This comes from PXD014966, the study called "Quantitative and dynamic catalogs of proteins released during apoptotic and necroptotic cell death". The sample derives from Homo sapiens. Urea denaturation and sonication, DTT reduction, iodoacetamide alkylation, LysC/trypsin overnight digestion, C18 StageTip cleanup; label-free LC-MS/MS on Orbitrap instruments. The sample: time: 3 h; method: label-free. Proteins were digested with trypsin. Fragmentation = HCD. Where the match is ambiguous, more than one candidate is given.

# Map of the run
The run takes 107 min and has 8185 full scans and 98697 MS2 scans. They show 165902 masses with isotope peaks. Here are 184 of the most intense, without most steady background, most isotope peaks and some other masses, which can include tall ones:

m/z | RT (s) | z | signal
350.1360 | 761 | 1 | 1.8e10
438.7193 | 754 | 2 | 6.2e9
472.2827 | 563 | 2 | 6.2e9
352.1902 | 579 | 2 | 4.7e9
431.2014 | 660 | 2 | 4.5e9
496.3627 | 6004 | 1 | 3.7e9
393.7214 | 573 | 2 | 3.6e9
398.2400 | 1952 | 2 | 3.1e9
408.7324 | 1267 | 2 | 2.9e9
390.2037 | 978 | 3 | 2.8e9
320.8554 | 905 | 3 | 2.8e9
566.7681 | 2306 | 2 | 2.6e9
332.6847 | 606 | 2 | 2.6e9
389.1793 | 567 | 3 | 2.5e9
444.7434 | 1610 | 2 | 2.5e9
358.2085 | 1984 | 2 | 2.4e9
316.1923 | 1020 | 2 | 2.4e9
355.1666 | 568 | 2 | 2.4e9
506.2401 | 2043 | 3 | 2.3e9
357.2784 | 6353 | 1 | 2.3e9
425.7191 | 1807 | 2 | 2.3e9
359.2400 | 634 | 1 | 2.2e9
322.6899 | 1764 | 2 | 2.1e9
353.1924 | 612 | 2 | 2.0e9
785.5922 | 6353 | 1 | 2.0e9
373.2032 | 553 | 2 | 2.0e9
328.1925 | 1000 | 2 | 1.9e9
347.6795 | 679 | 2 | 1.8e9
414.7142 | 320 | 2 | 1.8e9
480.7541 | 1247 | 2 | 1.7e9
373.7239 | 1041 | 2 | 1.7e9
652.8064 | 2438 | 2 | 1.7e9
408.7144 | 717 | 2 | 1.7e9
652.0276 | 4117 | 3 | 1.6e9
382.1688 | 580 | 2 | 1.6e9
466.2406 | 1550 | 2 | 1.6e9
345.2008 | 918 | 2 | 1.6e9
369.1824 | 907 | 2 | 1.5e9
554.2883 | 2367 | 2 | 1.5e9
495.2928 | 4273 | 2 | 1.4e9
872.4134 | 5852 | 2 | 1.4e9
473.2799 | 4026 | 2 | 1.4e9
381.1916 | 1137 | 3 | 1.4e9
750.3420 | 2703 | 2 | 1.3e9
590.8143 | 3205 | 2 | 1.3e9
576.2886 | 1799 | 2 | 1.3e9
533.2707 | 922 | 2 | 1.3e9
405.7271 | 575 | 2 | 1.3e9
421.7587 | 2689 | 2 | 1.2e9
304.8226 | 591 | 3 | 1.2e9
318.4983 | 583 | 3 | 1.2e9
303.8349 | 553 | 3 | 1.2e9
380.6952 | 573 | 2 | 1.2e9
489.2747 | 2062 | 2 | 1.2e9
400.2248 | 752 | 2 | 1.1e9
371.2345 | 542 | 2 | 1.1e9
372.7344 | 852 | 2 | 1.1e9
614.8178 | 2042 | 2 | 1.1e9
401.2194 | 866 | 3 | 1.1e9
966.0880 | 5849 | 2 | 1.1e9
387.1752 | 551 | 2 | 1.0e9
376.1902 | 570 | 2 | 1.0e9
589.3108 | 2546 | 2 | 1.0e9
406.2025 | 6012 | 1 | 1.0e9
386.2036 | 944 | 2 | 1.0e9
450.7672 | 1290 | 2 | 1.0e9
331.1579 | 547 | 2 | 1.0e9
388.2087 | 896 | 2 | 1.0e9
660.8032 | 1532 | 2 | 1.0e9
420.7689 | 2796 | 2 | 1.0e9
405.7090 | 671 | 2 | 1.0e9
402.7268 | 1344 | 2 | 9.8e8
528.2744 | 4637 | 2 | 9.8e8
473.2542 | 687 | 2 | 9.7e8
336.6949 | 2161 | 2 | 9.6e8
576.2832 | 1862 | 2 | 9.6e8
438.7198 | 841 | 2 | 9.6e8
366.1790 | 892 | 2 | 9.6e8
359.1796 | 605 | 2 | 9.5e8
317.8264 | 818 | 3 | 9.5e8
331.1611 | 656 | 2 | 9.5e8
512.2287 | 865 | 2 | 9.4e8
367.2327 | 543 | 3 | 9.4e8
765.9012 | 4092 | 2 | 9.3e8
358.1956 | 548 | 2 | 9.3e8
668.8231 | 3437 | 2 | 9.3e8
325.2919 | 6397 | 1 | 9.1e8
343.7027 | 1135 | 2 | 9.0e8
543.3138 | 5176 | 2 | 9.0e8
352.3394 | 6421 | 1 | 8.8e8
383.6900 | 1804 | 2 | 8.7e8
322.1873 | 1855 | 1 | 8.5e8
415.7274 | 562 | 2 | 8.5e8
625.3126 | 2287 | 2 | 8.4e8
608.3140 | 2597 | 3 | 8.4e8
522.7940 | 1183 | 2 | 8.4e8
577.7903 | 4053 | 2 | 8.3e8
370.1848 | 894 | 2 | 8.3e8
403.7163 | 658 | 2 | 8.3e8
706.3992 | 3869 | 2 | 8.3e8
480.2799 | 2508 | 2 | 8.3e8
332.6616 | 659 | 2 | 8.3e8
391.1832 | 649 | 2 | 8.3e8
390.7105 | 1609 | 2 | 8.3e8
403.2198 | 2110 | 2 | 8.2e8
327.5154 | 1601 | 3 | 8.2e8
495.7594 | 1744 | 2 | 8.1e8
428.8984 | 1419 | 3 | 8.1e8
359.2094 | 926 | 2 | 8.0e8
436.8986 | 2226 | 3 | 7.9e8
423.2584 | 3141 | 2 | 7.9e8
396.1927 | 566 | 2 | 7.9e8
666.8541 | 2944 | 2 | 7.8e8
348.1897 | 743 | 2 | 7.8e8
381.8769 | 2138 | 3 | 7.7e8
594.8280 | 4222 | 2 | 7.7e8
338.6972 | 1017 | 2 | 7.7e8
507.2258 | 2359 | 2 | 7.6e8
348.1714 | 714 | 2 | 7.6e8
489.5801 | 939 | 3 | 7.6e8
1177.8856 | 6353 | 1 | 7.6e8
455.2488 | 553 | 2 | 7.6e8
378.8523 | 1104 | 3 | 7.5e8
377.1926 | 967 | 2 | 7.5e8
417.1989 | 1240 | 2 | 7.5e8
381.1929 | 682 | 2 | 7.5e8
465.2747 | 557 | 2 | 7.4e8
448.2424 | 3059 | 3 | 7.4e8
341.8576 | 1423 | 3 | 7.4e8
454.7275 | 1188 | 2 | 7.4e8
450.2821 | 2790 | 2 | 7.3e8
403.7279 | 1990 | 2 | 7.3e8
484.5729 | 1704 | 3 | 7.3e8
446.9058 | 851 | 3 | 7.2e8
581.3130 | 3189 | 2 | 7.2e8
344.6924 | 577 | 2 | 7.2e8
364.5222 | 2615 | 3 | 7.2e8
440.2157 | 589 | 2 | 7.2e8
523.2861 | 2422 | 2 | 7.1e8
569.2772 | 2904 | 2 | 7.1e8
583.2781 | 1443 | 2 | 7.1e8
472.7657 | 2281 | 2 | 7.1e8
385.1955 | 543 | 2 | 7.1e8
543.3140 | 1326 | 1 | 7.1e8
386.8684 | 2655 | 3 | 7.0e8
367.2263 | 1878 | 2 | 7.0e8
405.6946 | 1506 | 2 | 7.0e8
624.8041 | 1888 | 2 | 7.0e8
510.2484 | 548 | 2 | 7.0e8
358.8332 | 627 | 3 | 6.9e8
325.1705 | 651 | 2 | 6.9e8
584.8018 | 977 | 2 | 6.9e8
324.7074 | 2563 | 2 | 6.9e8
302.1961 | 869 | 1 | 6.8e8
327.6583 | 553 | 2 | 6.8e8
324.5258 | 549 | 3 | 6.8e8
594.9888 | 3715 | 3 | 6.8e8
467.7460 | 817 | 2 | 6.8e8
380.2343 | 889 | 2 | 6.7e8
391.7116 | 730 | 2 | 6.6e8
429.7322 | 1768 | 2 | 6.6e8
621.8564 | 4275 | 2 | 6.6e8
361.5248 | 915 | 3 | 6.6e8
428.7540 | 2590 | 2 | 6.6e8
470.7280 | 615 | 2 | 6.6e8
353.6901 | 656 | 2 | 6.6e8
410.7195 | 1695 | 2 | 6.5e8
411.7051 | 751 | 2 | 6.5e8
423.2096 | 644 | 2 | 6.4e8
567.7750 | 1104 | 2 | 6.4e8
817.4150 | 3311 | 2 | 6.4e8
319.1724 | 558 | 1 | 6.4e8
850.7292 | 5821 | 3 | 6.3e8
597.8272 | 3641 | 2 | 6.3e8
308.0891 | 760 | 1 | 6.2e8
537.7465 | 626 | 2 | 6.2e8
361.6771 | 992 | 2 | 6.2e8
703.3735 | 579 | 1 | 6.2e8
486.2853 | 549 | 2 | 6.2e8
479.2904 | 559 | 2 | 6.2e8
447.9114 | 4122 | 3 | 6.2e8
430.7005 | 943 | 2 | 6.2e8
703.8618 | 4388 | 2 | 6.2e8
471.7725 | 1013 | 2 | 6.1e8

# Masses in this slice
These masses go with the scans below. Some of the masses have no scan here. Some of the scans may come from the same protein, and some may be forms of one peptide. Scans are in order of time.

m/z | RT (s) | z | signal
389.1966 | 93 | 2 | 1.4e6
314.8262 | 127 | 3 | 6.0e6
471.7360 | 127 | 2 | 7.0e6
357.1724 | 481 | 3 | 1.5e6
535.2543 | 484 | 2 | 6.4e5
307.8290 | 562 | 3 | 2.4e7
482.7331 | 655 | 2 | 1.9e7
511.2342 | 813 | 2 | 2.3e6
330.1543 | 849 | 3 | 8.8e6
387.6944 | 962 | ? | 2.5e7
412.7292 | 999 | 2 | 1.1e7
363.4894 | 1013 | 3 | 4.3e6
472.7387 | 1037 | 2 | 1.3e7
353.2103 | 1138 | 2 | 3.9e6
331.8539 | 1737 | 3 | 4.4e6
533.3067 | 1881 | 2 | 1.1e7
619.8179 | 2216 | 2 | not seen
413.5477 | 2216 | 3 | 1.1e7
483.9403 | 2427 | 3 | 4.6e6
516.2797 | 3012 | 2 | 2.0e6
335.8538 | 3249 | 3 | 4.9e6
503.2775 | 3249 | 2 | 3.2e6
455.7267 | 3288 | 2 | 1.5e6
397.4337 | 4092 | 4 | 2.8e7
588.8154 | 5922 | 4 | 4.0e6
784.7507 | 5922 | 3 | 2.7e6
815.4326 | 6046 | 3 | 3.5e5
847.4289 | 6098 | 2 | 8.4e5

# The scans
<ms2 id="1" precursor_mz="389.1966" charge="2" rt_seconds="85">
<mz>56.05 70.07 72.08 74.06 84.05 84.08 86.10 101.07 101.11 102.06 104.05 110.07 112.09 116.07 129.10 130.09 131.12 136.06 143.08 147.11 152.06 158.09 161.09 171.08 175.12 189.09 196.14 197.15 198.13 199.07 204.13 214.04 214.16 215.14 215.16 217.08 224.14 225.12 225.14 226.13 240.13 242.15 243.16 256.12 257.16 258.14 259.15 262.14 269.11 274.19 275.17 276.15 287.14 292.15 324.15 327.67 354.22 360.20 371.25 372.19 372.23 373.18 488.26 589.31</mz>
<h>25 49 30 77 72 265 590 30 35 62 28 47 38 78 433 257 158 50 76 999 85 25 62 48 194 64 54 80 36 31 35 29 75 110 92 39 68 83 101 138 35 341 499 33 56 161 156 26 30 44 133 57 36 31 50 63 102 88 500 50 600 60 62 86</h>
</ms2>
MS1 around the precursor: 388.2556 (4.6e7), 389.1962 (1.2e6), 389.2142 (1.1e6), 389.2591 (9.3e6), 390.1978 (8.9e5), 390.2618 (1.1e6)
Hits:
1. STTQANR - very likely
From: General transcription factor II-I (GTF2I, P78347)
Fragment assignments:
mz,ion
74.06,immonium T
84.05,immonium Q-NH3
101.07,immonium Q
112.09,immonium R-NH3
158.09,y1-NH3
161.09,a2
171.08,b2-H2O
175.12,y1
189.09,b2
262.14,a3
360.20,y3
488.26,y4
589.31,y5

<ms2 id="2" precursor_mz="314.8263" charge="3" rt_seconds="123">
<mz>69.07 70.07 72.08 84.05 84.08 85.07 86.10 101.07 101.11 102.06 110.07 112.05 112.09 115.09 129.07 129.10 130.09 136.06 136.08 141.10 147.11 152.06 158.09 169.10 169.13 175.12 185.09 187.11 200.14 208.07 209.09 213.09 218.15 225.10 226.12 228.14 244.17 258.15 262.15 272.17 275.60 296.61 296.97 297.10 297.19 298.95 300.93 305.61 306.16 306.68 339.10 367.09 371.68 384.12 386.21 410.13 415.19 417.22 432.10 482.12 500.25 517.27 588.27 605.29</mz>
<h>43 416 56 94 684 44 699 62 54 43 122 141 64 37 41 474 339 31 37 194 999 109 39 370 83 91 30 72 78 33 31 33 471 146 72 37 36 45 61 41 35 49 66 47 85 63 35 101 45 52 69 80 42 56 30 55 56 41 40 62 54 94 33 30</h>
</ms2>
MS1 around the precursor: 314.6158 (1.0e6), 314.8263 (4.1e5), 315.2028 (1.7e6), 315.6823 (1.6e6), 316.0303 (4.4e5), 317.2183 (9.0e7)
Hits:
1. ISHQSQDK - very likely
From: 14 kDa phosphohistidine phosphatase (PHPT1, Q9NRX4)
Fragment assignments:
mz,ion
84.05,immonium Q-NH3
84.08,immonium K-NH3
86.10,immonium L/I
101.07,immonium Q
101.11,immonium K
110.07,immonium H
129.10,y1-H2O
130.09,y1-NH3
147.11,y1
371.68,y6^2
415.19,y7^2
588.27,y5-NH3
605.29,y5

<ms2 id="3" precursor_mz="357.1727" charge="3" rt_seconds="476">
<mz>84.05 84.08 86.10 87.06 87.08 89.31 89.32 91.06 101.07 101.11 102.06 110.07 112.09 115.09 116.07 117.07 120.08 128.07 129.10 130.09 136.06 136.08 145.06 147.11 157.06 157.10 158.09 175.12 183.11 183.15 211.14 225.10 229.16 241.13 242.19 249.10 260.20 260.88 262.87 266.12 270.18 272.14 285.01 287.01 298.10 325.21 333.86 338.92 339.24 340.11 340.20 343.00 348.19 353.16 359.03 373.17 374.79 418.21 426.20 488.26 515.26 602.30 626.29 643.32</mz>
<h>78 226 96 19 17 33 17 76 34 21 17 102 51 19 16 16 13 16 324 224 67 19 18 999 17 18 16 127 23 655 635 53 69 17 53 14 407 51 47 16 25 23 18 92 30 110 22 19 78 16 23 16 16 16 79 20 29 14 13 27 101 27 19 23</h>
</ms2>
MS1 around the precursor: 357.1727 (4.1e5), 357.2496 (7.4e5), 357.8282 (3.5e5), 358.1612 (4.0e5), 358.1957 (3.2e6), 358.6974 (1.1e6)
Hits:
1. TTSHQPQDR - very likely
From: Equilibrative nucleoside transporter 1 (SLC29A1, Q99808)
Fragment assignments:
mz,ion
84.05,immonium Q-NH3
101.07,immonium Q
110.07,immonium H
112.09,immonium R-NH3
158.09,y1-NH3
175.12,y1
272.14,y2-H2O
515.26,y4
626.29,y5-NH3
643.32,y5

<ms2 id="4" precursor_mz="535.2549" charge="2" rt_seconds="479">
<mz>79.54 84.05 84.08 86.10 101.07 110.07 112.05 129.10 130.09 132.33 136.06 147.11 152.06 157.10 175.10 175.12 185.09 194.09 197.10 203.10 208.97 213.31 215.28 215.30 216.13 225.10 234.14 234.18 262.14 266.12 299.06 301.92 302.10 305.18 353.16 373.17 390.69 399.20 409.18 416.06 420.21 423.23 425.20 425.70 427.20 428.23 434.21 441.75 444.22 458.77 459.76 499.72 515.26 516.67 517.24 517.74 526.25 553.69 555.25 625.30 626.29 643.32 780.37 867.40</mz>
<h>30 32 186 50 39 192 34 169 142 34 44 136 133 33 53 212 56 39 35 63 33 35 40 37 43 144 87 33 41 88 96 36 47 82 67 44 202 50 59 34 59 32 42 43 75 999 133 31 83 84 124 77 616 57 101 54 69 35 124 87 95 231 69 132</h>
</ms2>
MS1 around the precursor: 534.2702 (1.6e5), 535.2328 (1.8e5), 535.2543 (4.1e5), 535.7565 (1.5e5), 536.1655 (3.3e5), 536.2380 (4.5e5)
The same neutral mass as scan 3, in a different charge state and at about the same time. Recurring here: scan 3's y1, y4 and y5.
Hits:
1. TTSHQPQDR - near certain
From: Equilibrative nucleoside transporter 1 (SLC29A1, Q99808)
Fragment assignments:
mz,ion
84.05,immonium Q-NH3
101.07,immonium Q
110.07,immonium H
175.10,a2
175.12,y1
185.09,b2-H2O
203.10,b2
262.14,a3
353.16,internal-SHQ
390.69,b7^2
399.20,a4
409.18,b4-H2O
425.20,y7-H2O^2
425.70,y7-H2O^2 M+1
427.20,b4
434.21,y7^2
515.26,y4
526.25,prec-H2O^2
555.25,b5
625.30,y5-H2O
626.29,y5-NH3
643.32,y5
780.37,b7
867.40,y7

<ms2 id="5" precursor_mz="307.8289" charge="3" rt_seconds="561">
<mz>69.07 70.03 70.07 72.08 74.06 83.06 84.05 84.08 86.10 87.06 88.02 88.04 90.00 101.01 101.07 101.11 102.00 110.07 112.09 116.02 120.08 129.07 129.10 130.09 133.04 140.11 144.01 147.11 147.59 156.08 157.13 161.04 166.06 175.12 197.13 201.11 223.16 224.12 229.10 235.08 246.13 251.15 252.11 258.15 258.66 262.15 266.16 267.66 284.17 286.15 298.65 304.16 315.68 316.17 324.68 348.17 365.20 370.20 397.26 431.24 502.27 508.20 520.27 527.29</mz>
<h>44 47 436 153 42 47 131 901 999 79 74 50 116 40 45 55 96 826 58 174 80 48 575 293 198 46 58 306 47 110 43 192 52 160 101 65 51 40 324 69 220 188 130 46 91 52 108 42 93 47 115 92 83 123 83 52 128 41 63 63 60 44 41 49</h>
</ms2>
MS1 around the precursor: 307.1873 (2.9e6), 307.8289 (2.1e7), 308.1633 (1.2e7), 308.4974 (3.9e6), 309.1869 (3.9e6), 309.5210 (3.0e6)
Hits:
1. C[Carbamidomethyl]INHLHK - near certain
From: Scaffold attachment factor B1 (SAFB, Q15424)
Fragment assignments:
mz,ion
74.06,y1^2
84.08,immonium K-NH3
86.10,immonium L/I
87.06,immonium N
101.11,immonium K
110.07,immonium H
129.10,y1-H2O
130.09,y1-NH3
133.04,a1
147.11,y1
246.13,a2
266.16,y2-H2O
267.66,y4^2
284.17,y2
316.17,y5-NH3^2
324.68,y5^2
365.20,internal-INH
397.26,y3
508.20,b4-NH3

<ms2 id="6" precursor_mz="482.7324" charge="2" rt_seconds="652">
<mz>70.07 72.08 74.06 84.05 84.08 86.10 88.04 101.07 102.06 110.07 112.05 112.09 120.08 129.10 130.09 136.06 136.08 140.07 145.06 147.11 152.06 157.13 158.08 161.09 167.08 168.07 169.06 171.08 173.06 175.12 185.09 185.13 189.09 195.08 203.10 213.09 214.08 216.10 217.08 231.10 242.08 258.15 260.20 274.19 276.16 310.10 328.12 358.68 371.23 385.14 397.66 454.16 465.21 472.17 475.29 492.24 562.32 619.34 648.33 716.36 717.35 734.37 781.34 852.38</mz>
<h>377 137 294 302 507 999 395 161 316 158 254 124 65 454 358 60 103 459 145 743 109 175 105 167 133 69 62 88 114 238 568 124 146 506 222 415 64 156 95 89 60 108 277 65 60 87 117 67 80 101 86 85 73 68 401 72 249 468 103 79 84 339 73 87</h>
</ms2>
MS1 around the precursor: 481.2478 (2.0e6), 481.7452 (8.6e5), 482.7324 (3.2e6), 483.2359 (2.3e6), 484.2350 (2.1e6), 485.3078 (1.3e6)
Hits:
1. ETDGSSQIK - near certain
From: General transcription factor II-I (GTF2I, P78347)
Fragment assignments:
mz,ion
74.06,immonium T
84.05,immonium E-H2O
84.08,immonium K-NH3
86.10,immonium L/I
88.04,immonium D
101.07,immonium Q
102.06,a1
129.10,y1-H2O
130.09,y1-NH3
145.06,internal-GS
147.11,y1
173.06,internal-DG
189.09,internal-TD-CO
203.10,a2
213.09,b2-H2O
216.10,internal-SQ
217.08,internal-TD
231.10,b2
260.20,y2
328.12,b3-H2O
358.68,y7-H2O^2
371.23,y3-NH3
385.14,b4-H2O
472.17,b5-H2O
475.29,y4
562.32,y5
619.34,y6
716.36,y7-H2O
717.35,y7-NH3
734.37,y7

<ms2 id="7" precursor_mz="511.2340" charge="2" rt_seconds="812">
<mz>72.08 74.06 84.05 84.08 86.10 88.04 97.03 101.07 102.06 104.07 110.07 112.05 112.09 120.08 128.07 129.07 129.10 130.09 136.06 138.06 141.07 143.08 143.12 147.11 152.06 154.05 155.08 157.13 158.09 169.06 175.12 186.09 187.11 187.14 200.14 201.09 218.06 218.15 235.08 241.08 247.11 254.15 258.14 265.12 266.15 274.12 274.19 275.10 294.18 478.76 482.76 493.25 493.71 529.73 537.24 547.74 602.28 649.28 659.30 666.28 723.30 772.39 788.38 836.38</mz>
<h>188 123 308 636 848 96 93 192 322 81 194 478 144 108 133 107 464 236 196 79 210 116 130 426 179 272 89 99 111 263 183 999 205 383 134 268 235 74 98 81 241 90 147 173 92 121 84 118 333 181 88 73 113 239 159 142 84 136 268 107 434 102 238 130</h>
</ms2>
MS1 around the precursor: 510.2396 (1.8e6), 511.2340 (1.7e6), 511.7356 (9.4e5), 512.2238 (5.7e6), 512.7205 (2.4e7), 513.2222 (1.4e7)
Hits:
1. ANLGENM[Oxidation]EK - near certain
From: Cytoskeleton-associated protein 2 (CKAP2, Q8WWK9)
Fragment assignments:
mz,ion
84.05,immonium E-H2O
84.08,immonium K-NH3
86.10,immonium L/I
102.06,immonium E
129.10,y1-H2O
130.09,y1-NH3
147.11,y1
158.09,a2
169.06,b2-NH3
186.09,b2
258.14,y2-H2O
537.24,y4
602.28,y5-CH4SO
659.30,y6-CH4SO
666.28,y5
723.30,y6
772.39,y7-CH4SO
836.38,y7

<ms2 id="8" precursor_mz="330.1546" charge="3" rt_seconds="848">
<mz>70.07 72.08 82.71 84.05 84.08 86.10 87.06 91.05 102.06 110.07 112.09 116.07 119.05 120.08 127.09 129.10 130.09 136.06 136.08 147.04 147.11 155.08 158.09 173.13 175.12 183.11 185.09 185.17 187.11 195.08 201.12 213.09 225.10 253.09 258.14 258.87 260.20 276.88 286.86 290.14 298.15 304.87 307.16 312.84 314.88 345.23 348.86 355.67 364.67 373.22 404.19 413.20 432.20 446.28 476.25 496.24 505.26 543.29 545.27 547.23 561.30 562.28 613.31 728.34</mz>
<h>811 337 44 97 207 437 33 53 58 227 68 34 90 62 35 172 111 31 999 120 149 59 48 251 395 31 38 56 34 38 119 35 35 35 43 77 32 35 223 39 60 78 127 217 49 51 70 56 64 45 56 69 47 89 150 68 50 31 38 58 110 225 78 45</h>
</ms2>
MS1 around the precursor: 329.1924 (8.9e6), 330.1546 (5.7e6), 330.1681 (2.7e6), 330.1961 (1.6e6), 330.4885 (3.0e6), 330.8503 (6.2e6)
Hits:
1. YPDHSVDR - near certain
From: Scaffold attachment factor B1 (SAFB, Q15424)
Fragment assignments:
mz,ion
70.07,immonium P
72.08,immonium V
110.07,immonium H
112.09,immonium R-NH3
136.08,immonium Y
158.09,y1-NH3
175.12,y1
185.09,internal-PD-CO
187.11,internal-SV
213.09,internal-PD
225.10,internal-HS
253.09,internal-DH
290.14,y2
298.15,y5-H2O^2
307.16,y5^2
355.67,y6-H2O^2
364.67,y6^2
404.19,y7-H2O^2
413.20,y7^2
476.25,y4
613.31,y5
728.34,y6

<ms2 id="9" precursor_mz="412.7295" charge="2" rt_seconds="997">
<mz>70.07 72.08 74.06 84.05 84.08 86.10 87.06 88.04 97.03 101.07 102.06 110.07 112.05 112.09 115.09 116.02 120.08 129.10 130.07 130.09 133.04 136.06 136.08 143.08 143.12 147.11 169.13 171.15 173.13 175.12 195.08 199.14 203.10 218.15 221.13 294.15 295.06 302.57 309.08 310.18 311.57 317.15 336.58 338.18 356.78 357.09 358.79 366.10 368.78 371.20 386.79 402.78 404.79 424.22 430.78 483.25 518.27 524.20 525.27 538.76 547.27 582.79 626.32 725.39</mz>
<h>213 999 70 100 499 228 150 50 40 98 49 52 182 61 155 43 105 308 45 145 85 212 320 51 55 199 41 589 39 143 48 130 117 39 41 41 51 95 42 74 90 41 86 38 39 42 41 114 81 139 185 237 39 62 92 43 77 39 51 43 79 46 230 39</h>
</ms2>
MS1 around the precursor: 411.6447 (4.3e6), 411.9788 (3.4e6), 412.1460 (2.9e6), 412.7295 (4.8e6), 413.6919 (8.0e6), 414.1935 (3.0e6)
Hits:
1. VVTTNYK - very likely
From: General transcription factor IIF subunit 2 (GTF2F2, P13984)
Fragment assignments:
mz,ion
72.08,immonium V
74.06,immonium T
84.08,immonium K-NH3
87.06,immonium N
129.10,y1-H2O
130.09,y1-NH3
136.08,immonium Y
147.11,y1
171.15,a2
199.14,b2
310.18,y2
317.15,internal-TTN
424.22,y3
525.27,y4
626.32,y5
725.39,y6

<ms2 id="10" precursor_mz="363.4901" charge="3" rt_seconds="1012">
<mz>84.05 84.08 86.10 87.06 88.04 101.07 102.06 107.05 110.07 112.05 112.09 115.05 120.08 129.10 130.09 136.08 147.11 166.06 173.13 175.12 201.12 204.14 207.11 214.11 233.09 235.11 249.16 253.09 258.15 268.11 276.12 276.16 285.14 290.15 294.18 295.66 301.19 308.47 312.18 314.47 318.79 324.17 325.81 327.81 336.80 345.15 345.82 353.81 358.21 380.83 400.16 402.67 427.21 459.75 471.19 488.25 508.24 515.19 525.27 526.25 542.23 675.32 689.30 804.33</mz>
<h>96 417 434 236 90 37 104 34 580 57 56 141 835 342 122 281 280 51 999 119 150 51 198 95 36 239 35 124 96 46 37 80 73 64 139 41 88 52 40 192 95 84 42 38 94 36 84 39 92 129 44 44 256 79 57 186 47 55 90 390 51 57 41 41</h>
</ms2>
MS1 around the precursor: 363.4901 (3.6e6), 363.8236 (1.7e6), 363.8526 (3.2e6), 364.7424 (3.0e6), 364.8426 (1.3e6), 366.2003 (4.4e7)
Hits:
1. FHDFDHRD - very likely
From: Scaffold attachment factor B1 (SAFB, Q15424) (or a close relative)
Fragment assignments:
mz,ion
88.04,immonium D
110.07,immonium H
112.09,immonium R-NH3
120.08,immonium F
214.11,y3^2
285.14,b2
290.15,y2
314.47,y7^3
345.15,y5^2
400.16,b3
402.67,y6^2
427.21,y3
471.19,y7^2
515.19,internal-HDFD
542.23,y4
689.30,y5
804.33,y6

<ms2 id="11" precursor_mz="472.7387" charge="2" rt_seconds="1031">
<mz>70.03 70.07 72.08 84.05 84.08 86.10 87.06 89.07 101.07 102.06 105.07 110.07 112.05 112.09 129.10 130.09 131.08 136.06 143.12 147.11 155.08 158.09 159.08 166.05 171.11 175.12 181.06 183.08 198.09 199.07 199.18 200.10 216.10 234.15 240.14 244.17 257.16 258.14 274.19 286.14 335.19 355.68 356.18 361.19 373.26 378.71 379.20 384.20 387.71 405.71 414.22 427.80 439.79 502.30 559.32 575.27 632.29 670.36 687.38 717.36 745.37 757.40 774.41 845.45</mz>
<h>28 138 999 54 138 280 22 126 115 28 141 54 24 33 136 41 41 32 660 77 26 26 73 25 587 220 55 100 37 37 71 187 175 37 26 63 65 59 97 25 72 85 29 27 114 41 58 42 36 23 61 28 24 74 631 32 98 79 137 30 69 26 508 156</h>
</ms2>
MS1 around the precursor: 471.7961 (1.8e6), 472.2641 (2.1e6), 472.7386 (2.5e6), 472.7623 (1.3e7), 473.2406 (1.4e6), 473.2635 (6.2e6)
Hits:
1. AQLGPDESK - very likely
From: Histidine--tRNA ligase, cytoplasmic (HARS1, P12081)
Fragment assignments:
mz,ion
70.07,immonium P
84.05,immonium E-H2O
84.08,immonium K-NH3
86.10,immonium L/I
101.07,immonium Q
102.06,immonium E
129.10,y1-H2O
130.09,y1-NH3
147.11,y1
183.08,b2-NH3
200.10,b2
234.15,y2
575.27,y5
632.29,y6
745.37,y7

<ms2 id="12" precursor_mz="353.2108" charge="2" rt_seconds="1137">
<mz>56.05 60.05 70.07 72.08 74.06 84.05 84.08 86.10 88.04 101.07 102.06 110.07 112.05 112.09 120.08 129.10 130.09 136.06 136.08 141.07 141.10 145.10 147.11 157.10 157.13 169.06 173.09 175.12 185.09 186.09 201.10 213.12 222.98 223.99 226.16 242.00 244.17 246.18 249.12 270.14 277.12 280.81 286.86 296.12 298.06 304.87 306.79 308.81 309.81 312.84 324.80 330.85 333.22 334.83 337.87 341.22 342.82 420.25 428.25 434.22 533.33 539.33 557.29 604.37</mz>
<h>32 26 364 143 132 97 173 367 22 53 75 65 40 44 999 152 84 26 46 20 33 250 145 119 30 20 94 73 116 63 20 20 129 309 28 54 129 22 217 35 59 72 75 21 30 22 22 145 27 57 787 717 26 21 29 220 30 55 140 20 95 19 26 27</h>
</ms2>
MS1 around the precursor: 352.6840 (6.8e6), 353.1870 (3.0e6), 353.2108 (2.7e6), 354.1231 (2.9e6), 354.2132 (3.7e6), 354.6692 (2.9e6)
Hits:
1. TALSSVK - near certain
From: Cytoskeleton-associated protein 2 (CKAP2, Q8WWK9)
Fragment assignments:
mz,ion
60.05,immonium S
72.08,immonium V
74.06,a1
84.08,immonium K-NH3
86.10,immonium L/I
129.10,y1-H2O
130.09,y1-NH3
145.10,a2
147.11,y1
173.09,b2
246.18,y2
333.22,y3
420.25,y4
533.33,y5
604.37,y6

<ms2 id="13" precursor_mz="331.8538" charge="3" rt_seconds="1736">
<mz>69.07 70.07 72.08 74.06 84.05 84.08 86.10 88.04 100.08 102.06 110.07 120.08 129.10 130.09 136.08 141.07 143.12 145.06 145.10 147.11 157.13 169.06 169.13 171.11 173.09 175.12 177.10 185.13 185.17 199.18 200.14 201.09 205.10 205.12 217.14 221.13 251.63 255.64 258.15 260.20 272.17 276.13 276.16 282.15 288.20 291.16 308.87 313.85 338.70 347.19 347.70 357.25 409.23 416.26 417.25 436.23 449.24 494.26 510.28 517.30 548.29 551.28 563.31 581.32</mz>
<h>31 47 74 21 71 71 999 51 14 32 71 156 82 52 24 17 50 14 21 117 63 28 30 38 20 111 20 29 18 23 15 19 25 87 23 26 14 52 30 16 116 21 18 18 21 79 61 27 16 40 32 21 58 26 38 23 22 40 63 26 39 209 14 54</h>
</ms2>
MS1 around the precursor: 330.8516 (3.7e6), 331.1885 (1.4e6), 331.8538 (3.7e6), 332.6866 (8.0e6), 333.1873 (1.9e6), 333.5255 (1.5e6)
Hits:
1. EGLLATHPR - near certain
From: Microtubule-associated protein 1S (MAP1S, Q66K74)
Fragment assignments:
mz,ion
70.07,immonium P
74.06,immonium T
84.05,immonium E-H2O
86.10,immonium L/I
102.06,a1
110.07,immonium H
143.12,internal-GL-CO
145.10,internal-AT-CO
157.13,internal-LA-CO
169.06,b2-H2O
171.11,internal-GL
173.09,internal-AT
175.12,y1
185.13,internal-LA
205.12,y3^2
255.64,y4^2
272.17,y2
282.15,y5-H2O^2
291.16,y5^2
338.70,y6-H2O^2
347.70,y6^2
409.23,y3
510.28,y4
581.32,y5

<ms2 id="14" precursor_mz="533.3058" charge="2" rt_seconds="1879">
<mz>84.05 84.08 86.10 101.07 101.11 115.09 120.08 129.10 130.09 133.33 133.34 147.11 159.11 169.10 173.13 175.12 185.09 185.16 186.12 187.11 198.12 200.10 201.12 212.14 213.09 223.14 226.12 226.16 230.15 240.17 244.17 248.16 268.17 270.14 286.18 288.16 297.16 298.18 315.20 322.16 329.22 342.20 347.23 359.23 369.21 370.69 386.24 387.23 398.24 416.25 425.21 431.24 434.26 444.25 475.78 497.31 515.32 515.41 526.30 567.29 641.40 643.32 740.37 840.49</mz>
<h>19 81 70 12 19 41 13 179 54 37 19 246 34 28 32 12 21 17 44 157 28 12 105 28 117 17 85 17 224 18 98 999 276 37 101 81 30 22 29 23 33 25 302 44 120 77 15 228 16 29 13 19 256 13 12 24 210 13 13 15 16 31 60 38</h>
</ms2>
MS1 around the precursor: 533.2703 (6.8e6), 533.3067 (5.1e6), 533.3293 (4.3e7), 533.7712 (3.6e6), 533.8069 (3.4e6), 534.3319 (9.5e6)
Hits:
1. PQAQAALAAPK - very likely
2. KEKHVEPAK - long shot
Fragment assignments, assuming the first:
mz,ion
84.05,immonium Q-NH3
84.08,immonium K-NH3
86.10,immonium L/I
101.07,immonium Q
101.11,immonium K
129.10,y1-H2O
130.09,y1-NH3
147.11,y1
198.12,a2
226.12,b2
226.16,y2-H2O
244.17,y2
297.16,b3
298.18,y3-NH3
315.20,y3
369.21,y4-NH3
386.24,y4
425.21,b4
567.29,b6
641.40,y7
840.49,y9

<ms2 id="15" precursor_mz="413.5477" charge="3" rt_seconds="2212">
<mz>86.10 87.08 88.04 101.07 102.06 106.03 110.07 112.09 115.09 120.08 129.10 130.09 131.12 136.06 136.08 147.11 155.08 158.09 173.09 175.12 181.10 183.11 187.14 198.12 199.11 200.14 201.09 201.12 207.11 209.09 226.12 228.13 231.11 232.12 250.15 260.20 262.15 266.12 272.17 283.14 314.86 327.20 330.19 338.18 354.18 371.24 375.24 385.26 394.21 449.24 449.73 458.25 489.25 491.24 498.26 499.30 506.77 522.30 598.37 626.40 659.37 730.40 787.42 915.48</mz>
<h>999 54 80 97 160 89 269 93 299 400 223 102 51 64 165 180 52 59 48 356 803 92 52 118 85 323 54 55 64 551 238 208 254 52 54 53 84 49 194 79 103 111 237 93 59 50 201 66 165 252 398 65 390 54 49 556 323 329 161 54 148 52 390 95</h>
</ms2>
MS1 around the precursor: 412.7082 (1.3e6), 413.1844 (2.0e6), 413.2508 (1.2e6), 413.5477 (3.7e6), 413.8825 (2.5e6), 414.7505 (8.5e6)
Hits:
1. EPPQGAHFLSR - near certain
From: Dihydrofolate reductase (DHFR, P00374)
Fragment assignments:
mz,ion
86.10,immonium L/I
101.07,immonium Q
102.06,a1
110.07,immonium H
112.09,immonium R-NH3
120.08,immonium F
158.09,y1-NH3
175.12,y1
183.11,internal-LS-H2O
198.12,internal-PQ-CO
199.11,a2
201.12,internal-LS
209.09,b2-H2O
226.12,internal-PQ
262.15,y2
266.12,internal-GAH
283.14,internal-PQG
330.19,y5^2
338.18,y9^3
354.18,internal-PQGA
375.24,y3
394.21,y7^2
449.24,y8-H2O^2
449.73,y8-NH3^2
458.25,y8^2
489.25,b9^2
491.24,internal-PQGAH
498.26,y9-NH3^2
506.77,y9^2
522.30,y4
659.37,y5
730.40,y6
787.42,y7
915.48,y8

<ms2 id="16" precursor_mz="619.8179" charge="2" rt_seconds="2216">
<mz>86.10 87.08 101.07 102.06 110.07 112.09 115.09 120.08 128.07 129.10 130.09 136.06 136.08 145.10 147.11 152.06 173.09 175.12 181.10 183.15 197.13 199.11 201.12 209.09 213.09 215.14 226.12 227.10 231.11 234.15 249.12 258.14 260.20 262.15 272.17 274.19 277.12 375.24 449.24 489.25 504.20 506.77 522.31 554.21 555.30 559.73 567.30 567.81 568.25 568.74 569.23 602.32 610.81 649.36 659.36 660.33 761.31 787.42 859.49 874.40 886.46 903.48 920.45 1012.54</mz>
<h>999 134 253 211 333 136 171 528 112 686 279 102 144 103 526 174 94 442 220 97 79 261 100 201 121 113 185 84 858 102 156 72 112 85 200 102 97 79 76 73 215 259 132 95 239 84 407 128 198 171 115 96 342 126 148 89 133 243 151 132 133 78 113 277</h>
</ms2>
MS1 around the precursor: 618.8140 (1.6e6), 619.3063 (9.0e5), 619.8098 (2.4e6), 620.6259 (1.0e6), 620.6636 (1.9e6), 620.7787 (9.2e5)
The same neutral mass as scan 15, in a different charge state and at about the same time. Shared peaks include that scan's b9^2, y1, y2, y3, y4, y5, y7 and y9^2.
Hits:
1. EPPQGAHFLSR - near certain
From: Dihydrofolate reductase (DHFR, P00374)
Fragment assignments:
mz,ion
86.10,immonium L/I
101.07,immonium Q
102.06,a1
110.07,immonium H
112.09,immonium R-NH3
120.08,immonium F
175.12,y1
199.11,a2
209.09,b2-H2O
227.10,b2
262.15,y2
375.24,y3
449.24,y8-H2O^2
489.25,b9^2
506.77,y9^2
522.31,y4
555.30,y10^2
610.81,prec-H2O^2
659.36,y5
787.42,y7
1012.54,y9

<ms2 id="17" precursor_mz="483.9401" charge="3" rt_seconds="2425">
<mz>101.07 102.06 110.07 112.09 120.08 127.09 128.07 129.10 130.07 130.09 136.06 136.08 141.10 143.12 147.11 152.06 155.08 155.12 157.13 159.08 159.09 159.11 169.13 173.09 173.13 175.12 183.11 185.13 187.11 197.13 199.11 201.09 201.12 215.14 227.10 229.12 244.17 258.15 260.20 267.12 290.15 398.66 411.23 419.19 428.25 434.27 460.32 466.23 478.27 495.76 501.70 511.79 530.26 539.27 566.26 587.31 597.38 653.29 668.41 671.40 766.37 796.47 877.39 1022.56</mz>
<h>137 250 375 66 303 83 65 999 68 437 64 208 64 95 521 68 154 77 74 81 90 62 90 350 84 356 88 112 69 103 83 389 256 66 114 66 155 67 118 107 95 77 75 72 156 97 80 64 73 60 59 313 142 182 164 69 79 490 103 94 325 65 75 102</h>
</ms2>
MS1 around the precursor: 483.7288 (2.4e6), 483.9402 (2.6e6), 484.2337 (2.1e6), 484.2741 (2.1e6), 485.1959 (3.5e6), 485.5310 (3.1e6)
Hits:
1. KADLPEQAHSIIK - near certain
From: Apoptotic protease-activating factor 1 (APAF1, O14727)
Fragment assignments:
mz,ion
101.07,immonium Q
102.06,immonium E
110.07,immonium H
129.10,y1-H2O
130.09,y1-NH3
147.11,y1
183.11,b2-NH3
260.20,y2
411.23,b4-NH3
428.25,b4
460.32,y4
478.27,prec-NH3^3
495.76,b9^2
511.79,y9^2
530.26,b10-H2O^2
539.27,b10^2
587.31,b11-NH3^2
597.38,y5
668.41,y6
796.47,y7
1022.56,y9

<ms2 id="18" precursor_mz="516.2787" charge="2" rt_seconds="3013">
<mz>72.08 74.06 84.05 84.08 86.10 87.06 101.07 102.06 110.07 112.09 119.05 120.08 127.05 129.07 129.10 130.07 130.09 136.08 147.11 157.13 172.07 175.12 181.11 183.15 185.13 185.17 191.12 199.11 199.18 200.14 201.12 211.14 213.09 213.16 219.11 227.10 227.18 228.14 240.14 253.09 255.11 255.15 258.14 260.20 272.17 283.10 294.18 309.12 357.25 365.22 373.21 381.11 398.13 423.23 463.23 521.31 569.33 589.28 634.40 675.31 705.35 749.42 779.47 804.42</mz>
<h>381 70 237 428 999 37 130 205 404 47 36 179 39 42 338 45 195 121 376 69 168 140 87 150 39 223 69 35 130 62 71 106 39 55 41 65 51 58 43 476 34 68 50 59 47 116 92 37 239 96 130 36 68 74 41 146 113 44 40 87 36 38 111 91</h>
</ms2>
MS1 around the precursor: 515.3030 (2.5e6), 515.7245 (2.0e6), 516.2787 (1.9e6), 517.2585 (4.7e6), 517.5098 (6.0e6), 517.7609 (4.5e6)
Hits:
1. HDPLPDPLK - near certain
From: Microtubule-associated protein 1S (MAP1S, Q66K74)
Fragment assignments:
mz,ion
84.08,immonium K-NH3
86.10,immonium L/I
110.07,immonium H
129.10,y1-H2O
130.09,y1-NH3
147.11,y1
253.09,b2
260.20,y2
357.25,y3
423.23,internal-DPLP
463.23,b4
569.33,y5
675.31,b6
779.47,y7

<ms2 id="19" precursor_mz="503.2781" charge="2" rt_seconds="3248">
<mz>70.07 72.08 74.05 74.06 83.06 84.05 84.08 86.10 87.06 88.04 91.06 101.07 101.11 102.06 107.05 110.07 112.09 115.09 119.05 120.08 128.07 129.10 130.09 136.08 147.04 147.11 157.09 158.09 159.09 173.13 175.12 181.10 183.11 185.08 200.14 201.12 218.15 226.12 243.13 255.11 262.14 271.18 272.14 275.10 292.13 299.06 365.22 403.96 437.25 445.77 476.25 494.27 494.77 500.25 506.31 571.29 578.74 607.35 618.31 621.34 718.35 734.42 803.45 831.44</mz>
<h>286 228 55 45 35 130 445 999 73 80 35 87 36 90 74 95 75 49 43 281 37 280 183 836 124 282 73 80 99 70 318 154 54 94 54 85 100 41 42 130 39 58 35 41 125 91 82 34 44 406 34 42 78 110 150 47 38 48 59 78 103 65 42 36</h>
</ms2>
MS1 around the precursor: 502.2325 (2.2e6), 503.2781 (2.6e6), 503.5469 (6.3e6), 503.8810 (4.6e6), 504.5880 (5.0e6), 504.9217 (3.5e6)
Hits:
1. DRIDAFLR - near certain
From: Nucleolar protein 6 (NOL6, Q9H6R4)
Fragment assignments:
mz,ion
86.10,immonium L/I
88.04,a1
112.09,immonium R-NH3
120.08,immonium F
158.09,y1-NH3
175.12,y1
255.11,b2-NH3
271.18,y2-NH3
272.14,b2
437.25,y7-NH3^2
445.77,y7^2
494.27,prec-H2O^2
494.77,prec-NH3^2
500.25,b4
506.31,y4
571.29,b5
621.34,y5
718.35,b6
734.42,y6
803.45,a7
831.44,b7

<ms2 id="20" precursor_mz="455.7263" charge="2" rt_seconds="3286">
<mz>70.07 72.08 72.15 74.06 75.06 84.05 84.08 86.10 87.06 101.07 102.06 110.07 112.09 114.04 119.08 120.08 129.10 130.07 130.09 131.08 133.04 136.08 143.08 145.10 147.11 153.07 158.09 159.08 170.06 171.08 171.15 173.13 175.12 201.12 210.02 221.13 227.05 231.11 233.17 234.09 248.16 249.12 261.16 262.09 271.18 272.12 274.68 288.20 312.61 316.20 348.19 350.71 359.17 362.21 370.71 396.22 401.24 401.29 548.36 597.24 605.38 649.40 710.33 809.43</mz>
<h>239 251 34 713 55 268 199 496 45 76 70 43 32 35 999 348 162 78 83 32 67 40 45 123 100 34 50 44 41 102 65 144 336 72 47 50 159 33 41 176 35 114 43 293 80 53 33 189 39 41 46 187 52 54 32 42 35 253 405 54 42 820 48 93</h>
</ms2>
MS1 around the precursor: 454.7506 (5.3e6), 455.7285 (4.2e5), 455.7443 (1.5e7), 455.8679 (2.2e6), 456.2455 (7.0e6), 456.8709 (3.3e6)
Hits:
1. SLLFC[Carbamidomethyl]DR - likely
From: Apoptotic protease-activating factor 1 (APAF1, O14727), if the peptide is right
Fragment assignments:
mz,ion
86.10,immonium L/I
112.09,immonium R-NH3
120.08,immonium F
133.04,immonium C(cam)
158.09,y1-NH3
173.13,a2
175.12,y1
201.12,b2
597.24,y4
710.33,y5
Probable co-eluting peptide: TC[Carbamidomethyl]TFILR/2 at m/z 455.74, with b2 262.09, y2 288.20, y3 401.29, y4 548.36, y5 649.40, y6 809.43

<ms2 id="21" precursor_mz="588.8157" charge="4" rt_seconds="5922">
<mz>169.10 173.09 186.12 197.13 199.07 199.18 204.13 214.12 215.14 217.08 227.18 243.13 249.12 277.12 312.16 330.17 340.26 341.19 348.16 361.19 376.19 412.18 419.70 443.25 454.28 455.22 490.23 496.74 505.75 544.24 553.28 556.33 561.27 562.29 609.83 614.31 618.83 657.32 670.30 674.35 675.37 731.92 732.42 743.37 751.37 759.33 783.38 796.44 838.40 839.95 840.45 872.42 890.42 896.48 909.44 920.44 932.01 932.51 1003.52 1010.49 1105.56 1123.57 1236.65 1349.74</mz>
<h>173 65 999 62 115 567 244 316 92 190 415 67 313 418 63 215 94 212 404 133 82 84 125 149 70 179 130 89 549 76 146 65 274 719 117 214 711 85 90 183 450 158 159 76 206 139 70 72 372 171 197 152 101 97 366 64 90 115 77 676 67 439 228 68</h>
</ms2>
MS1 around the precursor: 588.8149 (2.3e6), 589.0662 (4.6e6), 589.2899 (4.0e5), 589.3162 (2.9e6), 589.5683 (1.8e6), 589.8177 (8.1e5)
Hits:
1. NVFEALSELIILTASHC[Carbamidomethyl]LHGK - near certain
From: Lanosterol 14-alpha demethylase (CYP51A1, Q16850)
Fragment assignments:
mz,ion
173.09,internal-TA
186.12,a2
197.13,internal-LT-H2O
199.07,internal-SE-H2O
199.18,internal-LI-CO
204.13,y2
214.12,b2
215.14,internal-LT
217.08,internal-SE
227.18,internal-LI
243.13,internal-EL
249.12,internal-FE-CO
277.12,internal-FE
312.16,internal-LSE-H2O
330.17,internal-LSE
340.26,internal-LII
341.19,y3
348.16,internal-FEA
361.19,b3
376.19,y6^2
419.70,y7^2
443.25,internal-LSEL
454.28,y4
455.22,y8^2
490.23,b4
496.74,y9-H2O^2
505.75,y9^2
544.24,b5-NH3
553.28,y10-H2O^2
561.27,b5
562.29,y10^2
609.83,y11-H2O^2
614.31,y5
618.83,y11^2
657.32,b6-NH3
674.35,b6
675.37,y12^2
731.92,y13^2
732.42,y13^2 M+1
743.37,b7-H2O
751.37,y6
796.44,y14^2
838.40,y7
839.95,y15^2
840.45,y15^2 M+1
872.42,b8-H2O
890.42,b8
909.44,y8
932.01,y17^2
932.51,y17^2 M+1
1003.52,b9
1010.49,y9
1105.56,y10-H2O
1123.57,y10
1236.65,y11
1349.74,y12

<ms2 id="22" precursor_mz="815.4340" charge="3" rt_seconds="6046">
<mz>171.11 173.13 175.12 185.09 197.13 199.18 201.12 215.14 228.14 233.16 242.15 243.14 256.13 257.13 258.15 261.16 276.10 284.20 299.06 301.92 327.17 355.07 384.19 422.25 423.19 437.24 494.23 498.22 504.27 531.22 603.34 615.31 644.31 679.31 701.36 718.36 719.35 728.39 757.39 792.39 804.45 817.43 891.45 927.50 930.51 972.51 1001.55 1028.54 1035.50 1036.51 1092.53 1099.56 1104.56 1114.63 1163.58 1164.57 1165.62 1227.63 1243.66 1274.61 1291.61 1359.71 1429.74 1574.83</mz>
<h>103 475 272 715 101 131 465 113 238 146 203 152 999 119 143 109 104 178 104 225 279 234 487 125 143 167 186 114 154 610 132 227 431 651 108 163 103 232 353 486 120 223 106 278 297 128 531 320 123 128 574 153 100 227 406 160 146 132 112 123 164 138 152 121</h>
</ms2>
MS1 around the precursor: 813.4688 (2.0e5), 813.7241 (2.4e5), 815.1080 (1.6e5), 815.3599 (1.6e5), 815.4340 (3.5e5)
Hits:
1. [Acetyl]-AAAAGM[Oxidation]LLLGLLQAGGSVLGQAM[Oxidation]EK - near certain
From: Lanosterol 14-alpha demethylase (CYP51A1, Q16850)
Fragment assignments:
mz,ion
171.11,internal-LG
185.09,b2
228.14,a3
242.15,internal-LQ
256.13,b3
258.15,y2-H2O
276.10,internal-AGM[Oxidation]
284.20,internal-LLG
327.17,b4
384.19,b5
423.19,y3
494.23,y4
531.22,b6
615.31,y6-CH4SO
644.31,b7
679.31,y6
728.39,y7-CH4SO
757.39,b8
792.39,y7
891.45,y8
927.50,b10
1028.54,y11-CH4SO
1035.50,y10
1036.51,y10 M+1
1092.53,y11
1163.58,y12
1227.63,y13-CH4SO
1274.61,y13-NH3
1574.83,y16

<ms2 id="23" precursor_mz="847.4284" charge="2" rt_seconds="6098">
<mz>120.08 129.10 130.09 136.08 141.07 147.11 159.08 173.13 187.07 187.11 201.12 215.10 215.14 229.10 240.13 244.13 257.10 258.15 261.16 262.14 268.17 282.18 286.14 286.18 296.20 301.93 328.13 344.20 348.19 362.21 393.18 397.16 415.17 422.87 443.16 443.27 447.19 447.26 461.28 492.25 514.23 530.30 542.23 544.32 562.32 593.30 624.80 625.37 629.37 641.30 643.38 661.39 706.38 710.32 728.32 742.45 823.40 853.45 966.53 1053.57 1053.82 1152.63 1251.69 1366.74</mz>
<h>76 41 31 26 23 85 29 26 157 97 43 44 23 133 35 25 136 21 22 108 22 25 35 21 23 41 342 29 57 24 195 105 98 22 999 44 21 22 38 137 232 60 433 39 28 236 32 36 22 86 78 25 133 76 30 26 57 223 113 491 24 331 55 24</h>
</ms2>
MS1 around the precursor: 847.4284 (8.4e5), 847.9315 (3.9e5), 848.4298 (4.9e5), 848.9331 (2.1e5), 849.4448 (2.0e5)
Hits:
1. C[Pyro-carbamidomethyl]IADVVSLFITVMDK - likely
From: Vacuolar protein sorting-associated protein 28 homolog (VPS28, Q9UK41), if the peptide is right
Fragment assignments:
mz,ion
120.08,immonium F
129.10,y1-H2O
130.09,y1-NH3
147.11,y1
159.08,internal-AD-CO
173.13,internal-SL-CO
187.07,internal-AD
187.11,internal-VS
201.12,internal-SL
215.10,internal-DV
215.14,internal-IT
229.10,a2
244.13,y2-H2O
257.10,b2
261.16,internal-LF
262.14,y2
268.17,internal-VVS-H2O
286.14,internal-ADV
286.18,internal-VVS
328.13,b3
344.20,internal-FIT-H2O
348.19,internal-SLF
362.21,internal-FIT
393.18,y3
415.17,a4
443.16,b4
447.19,internal-TVMD
447.26,internal-VSLF
461.28,internal-SLFI
492.25,y4
514.23,a5
542.23,b5
593.30,y5
641.30,b6
706.38,y6
710.32,b7-H2O
728.32,b7
823.40,b8-H2O
853.45,y7
966.53,y8
1053.57,y9
1152.63,y10
1251.69,y11
1366.74,y12

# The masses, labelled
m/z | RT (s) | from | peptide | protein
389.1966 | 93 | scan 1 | STTQANR | GTF2I
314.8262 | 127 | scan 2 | ISHQSQDK | PHPT1
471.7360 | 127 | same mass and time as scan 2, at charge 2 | ISHQSQDK | PHPT1
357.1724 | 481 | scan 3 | TTSHQPQDR | SLC29A1
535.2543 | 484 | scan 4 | TTSHQPQDR | SLC29A1
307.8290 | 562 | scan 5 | C[Carbamidomethyl]INHLHK | SAFB
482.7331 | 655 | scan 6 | ETDGSSQIK | GTF2I
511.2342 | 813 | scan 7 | ANLGENM[Oxidation]EK | CKAP2
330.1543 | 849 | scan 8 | YPDHSVDR | SAFB
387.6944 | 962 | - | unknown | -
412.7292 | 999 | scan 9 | VVTTNYK | GTF2F2
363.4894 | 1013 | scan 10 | FHDFDHRD | SAFB (or a close relative)
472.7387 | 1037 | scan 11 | AQLGPDESK | HARS1
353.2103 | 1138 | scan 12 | TALSSVK | CKAP2
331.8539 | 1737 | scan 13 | EGLLATHPR | MAP1S
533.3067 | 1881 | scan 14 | PQAQAALAAPK | -
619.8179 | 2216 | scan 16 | EPPQGAHFLSR | DHFR
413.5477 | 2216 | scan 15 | EPPQGAHFLSR | DHFR
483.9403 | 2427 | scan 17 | KADLPEQAHSIIK | APAF1
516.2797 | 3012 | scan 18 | HDPLPDPLK | MAP1S
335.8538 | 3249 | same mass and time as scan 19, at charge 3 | DRIDAFLR | NOL6
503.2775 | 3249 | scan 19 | DRIDAFLR | NOL6
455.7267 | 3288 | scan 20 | SLLFC[Carbamidomethyl]DR (uncertain) | APAF1, if the peptide is right
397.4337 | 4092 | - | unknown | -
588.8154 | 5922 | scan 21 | NVFEALSELIILTASHC[Carbamidomethyl]LHGK | CYP51A1
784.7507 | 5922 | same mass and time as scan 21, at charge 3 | NVFEALSELIILTASHC[Carbamidomethyl]LHGK | CYP51A1
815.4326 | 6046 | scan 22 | [Acetyl]-AAAAGM[Oxidation]LLLGLLQAGGSVLGQAM[Oxidation]EK | CYP51A1
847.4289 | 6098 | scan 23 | C[Pyro-carbamidomethyl]IADVVSLFITVMDK (uncertain) | VPS28, if the peptide is right

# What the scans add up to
- Scans 1 and 6: 2 peptides of General transcription factor II-I (GTF2I, P78347). These scans cover residues 95-101 and 983-991 of its 998 residues.
- Scans 5, 8 and 10: 3 peptides of Scaffold attachment factor B1 (SAFB, Q15424). These scans cover residues 463-469, 746-753 and 757-764 of its 915 residues. 1 of the peptides could also come from a close relative.
- Scans 7 and 12: 2 peptides of Cytoskeleton-associated protein 2 (CKAP2, Q8WWK9). These scans cover residues 295-301 and 514-522 of its 683 residues.
- Scans 13 and 18: 2 peptides of Microtubule-associated protein 1S (MAP1S, Q66K74). These scans cover residues 485-493 and 821-829 of its 1059 residues.
- Scans 21 and 22: 2 peptides of Lanosterol 14-alpha demethylase (CYP51A1, Q16850). These scans cover residues 2-26 and 199-219 of its 509 residues.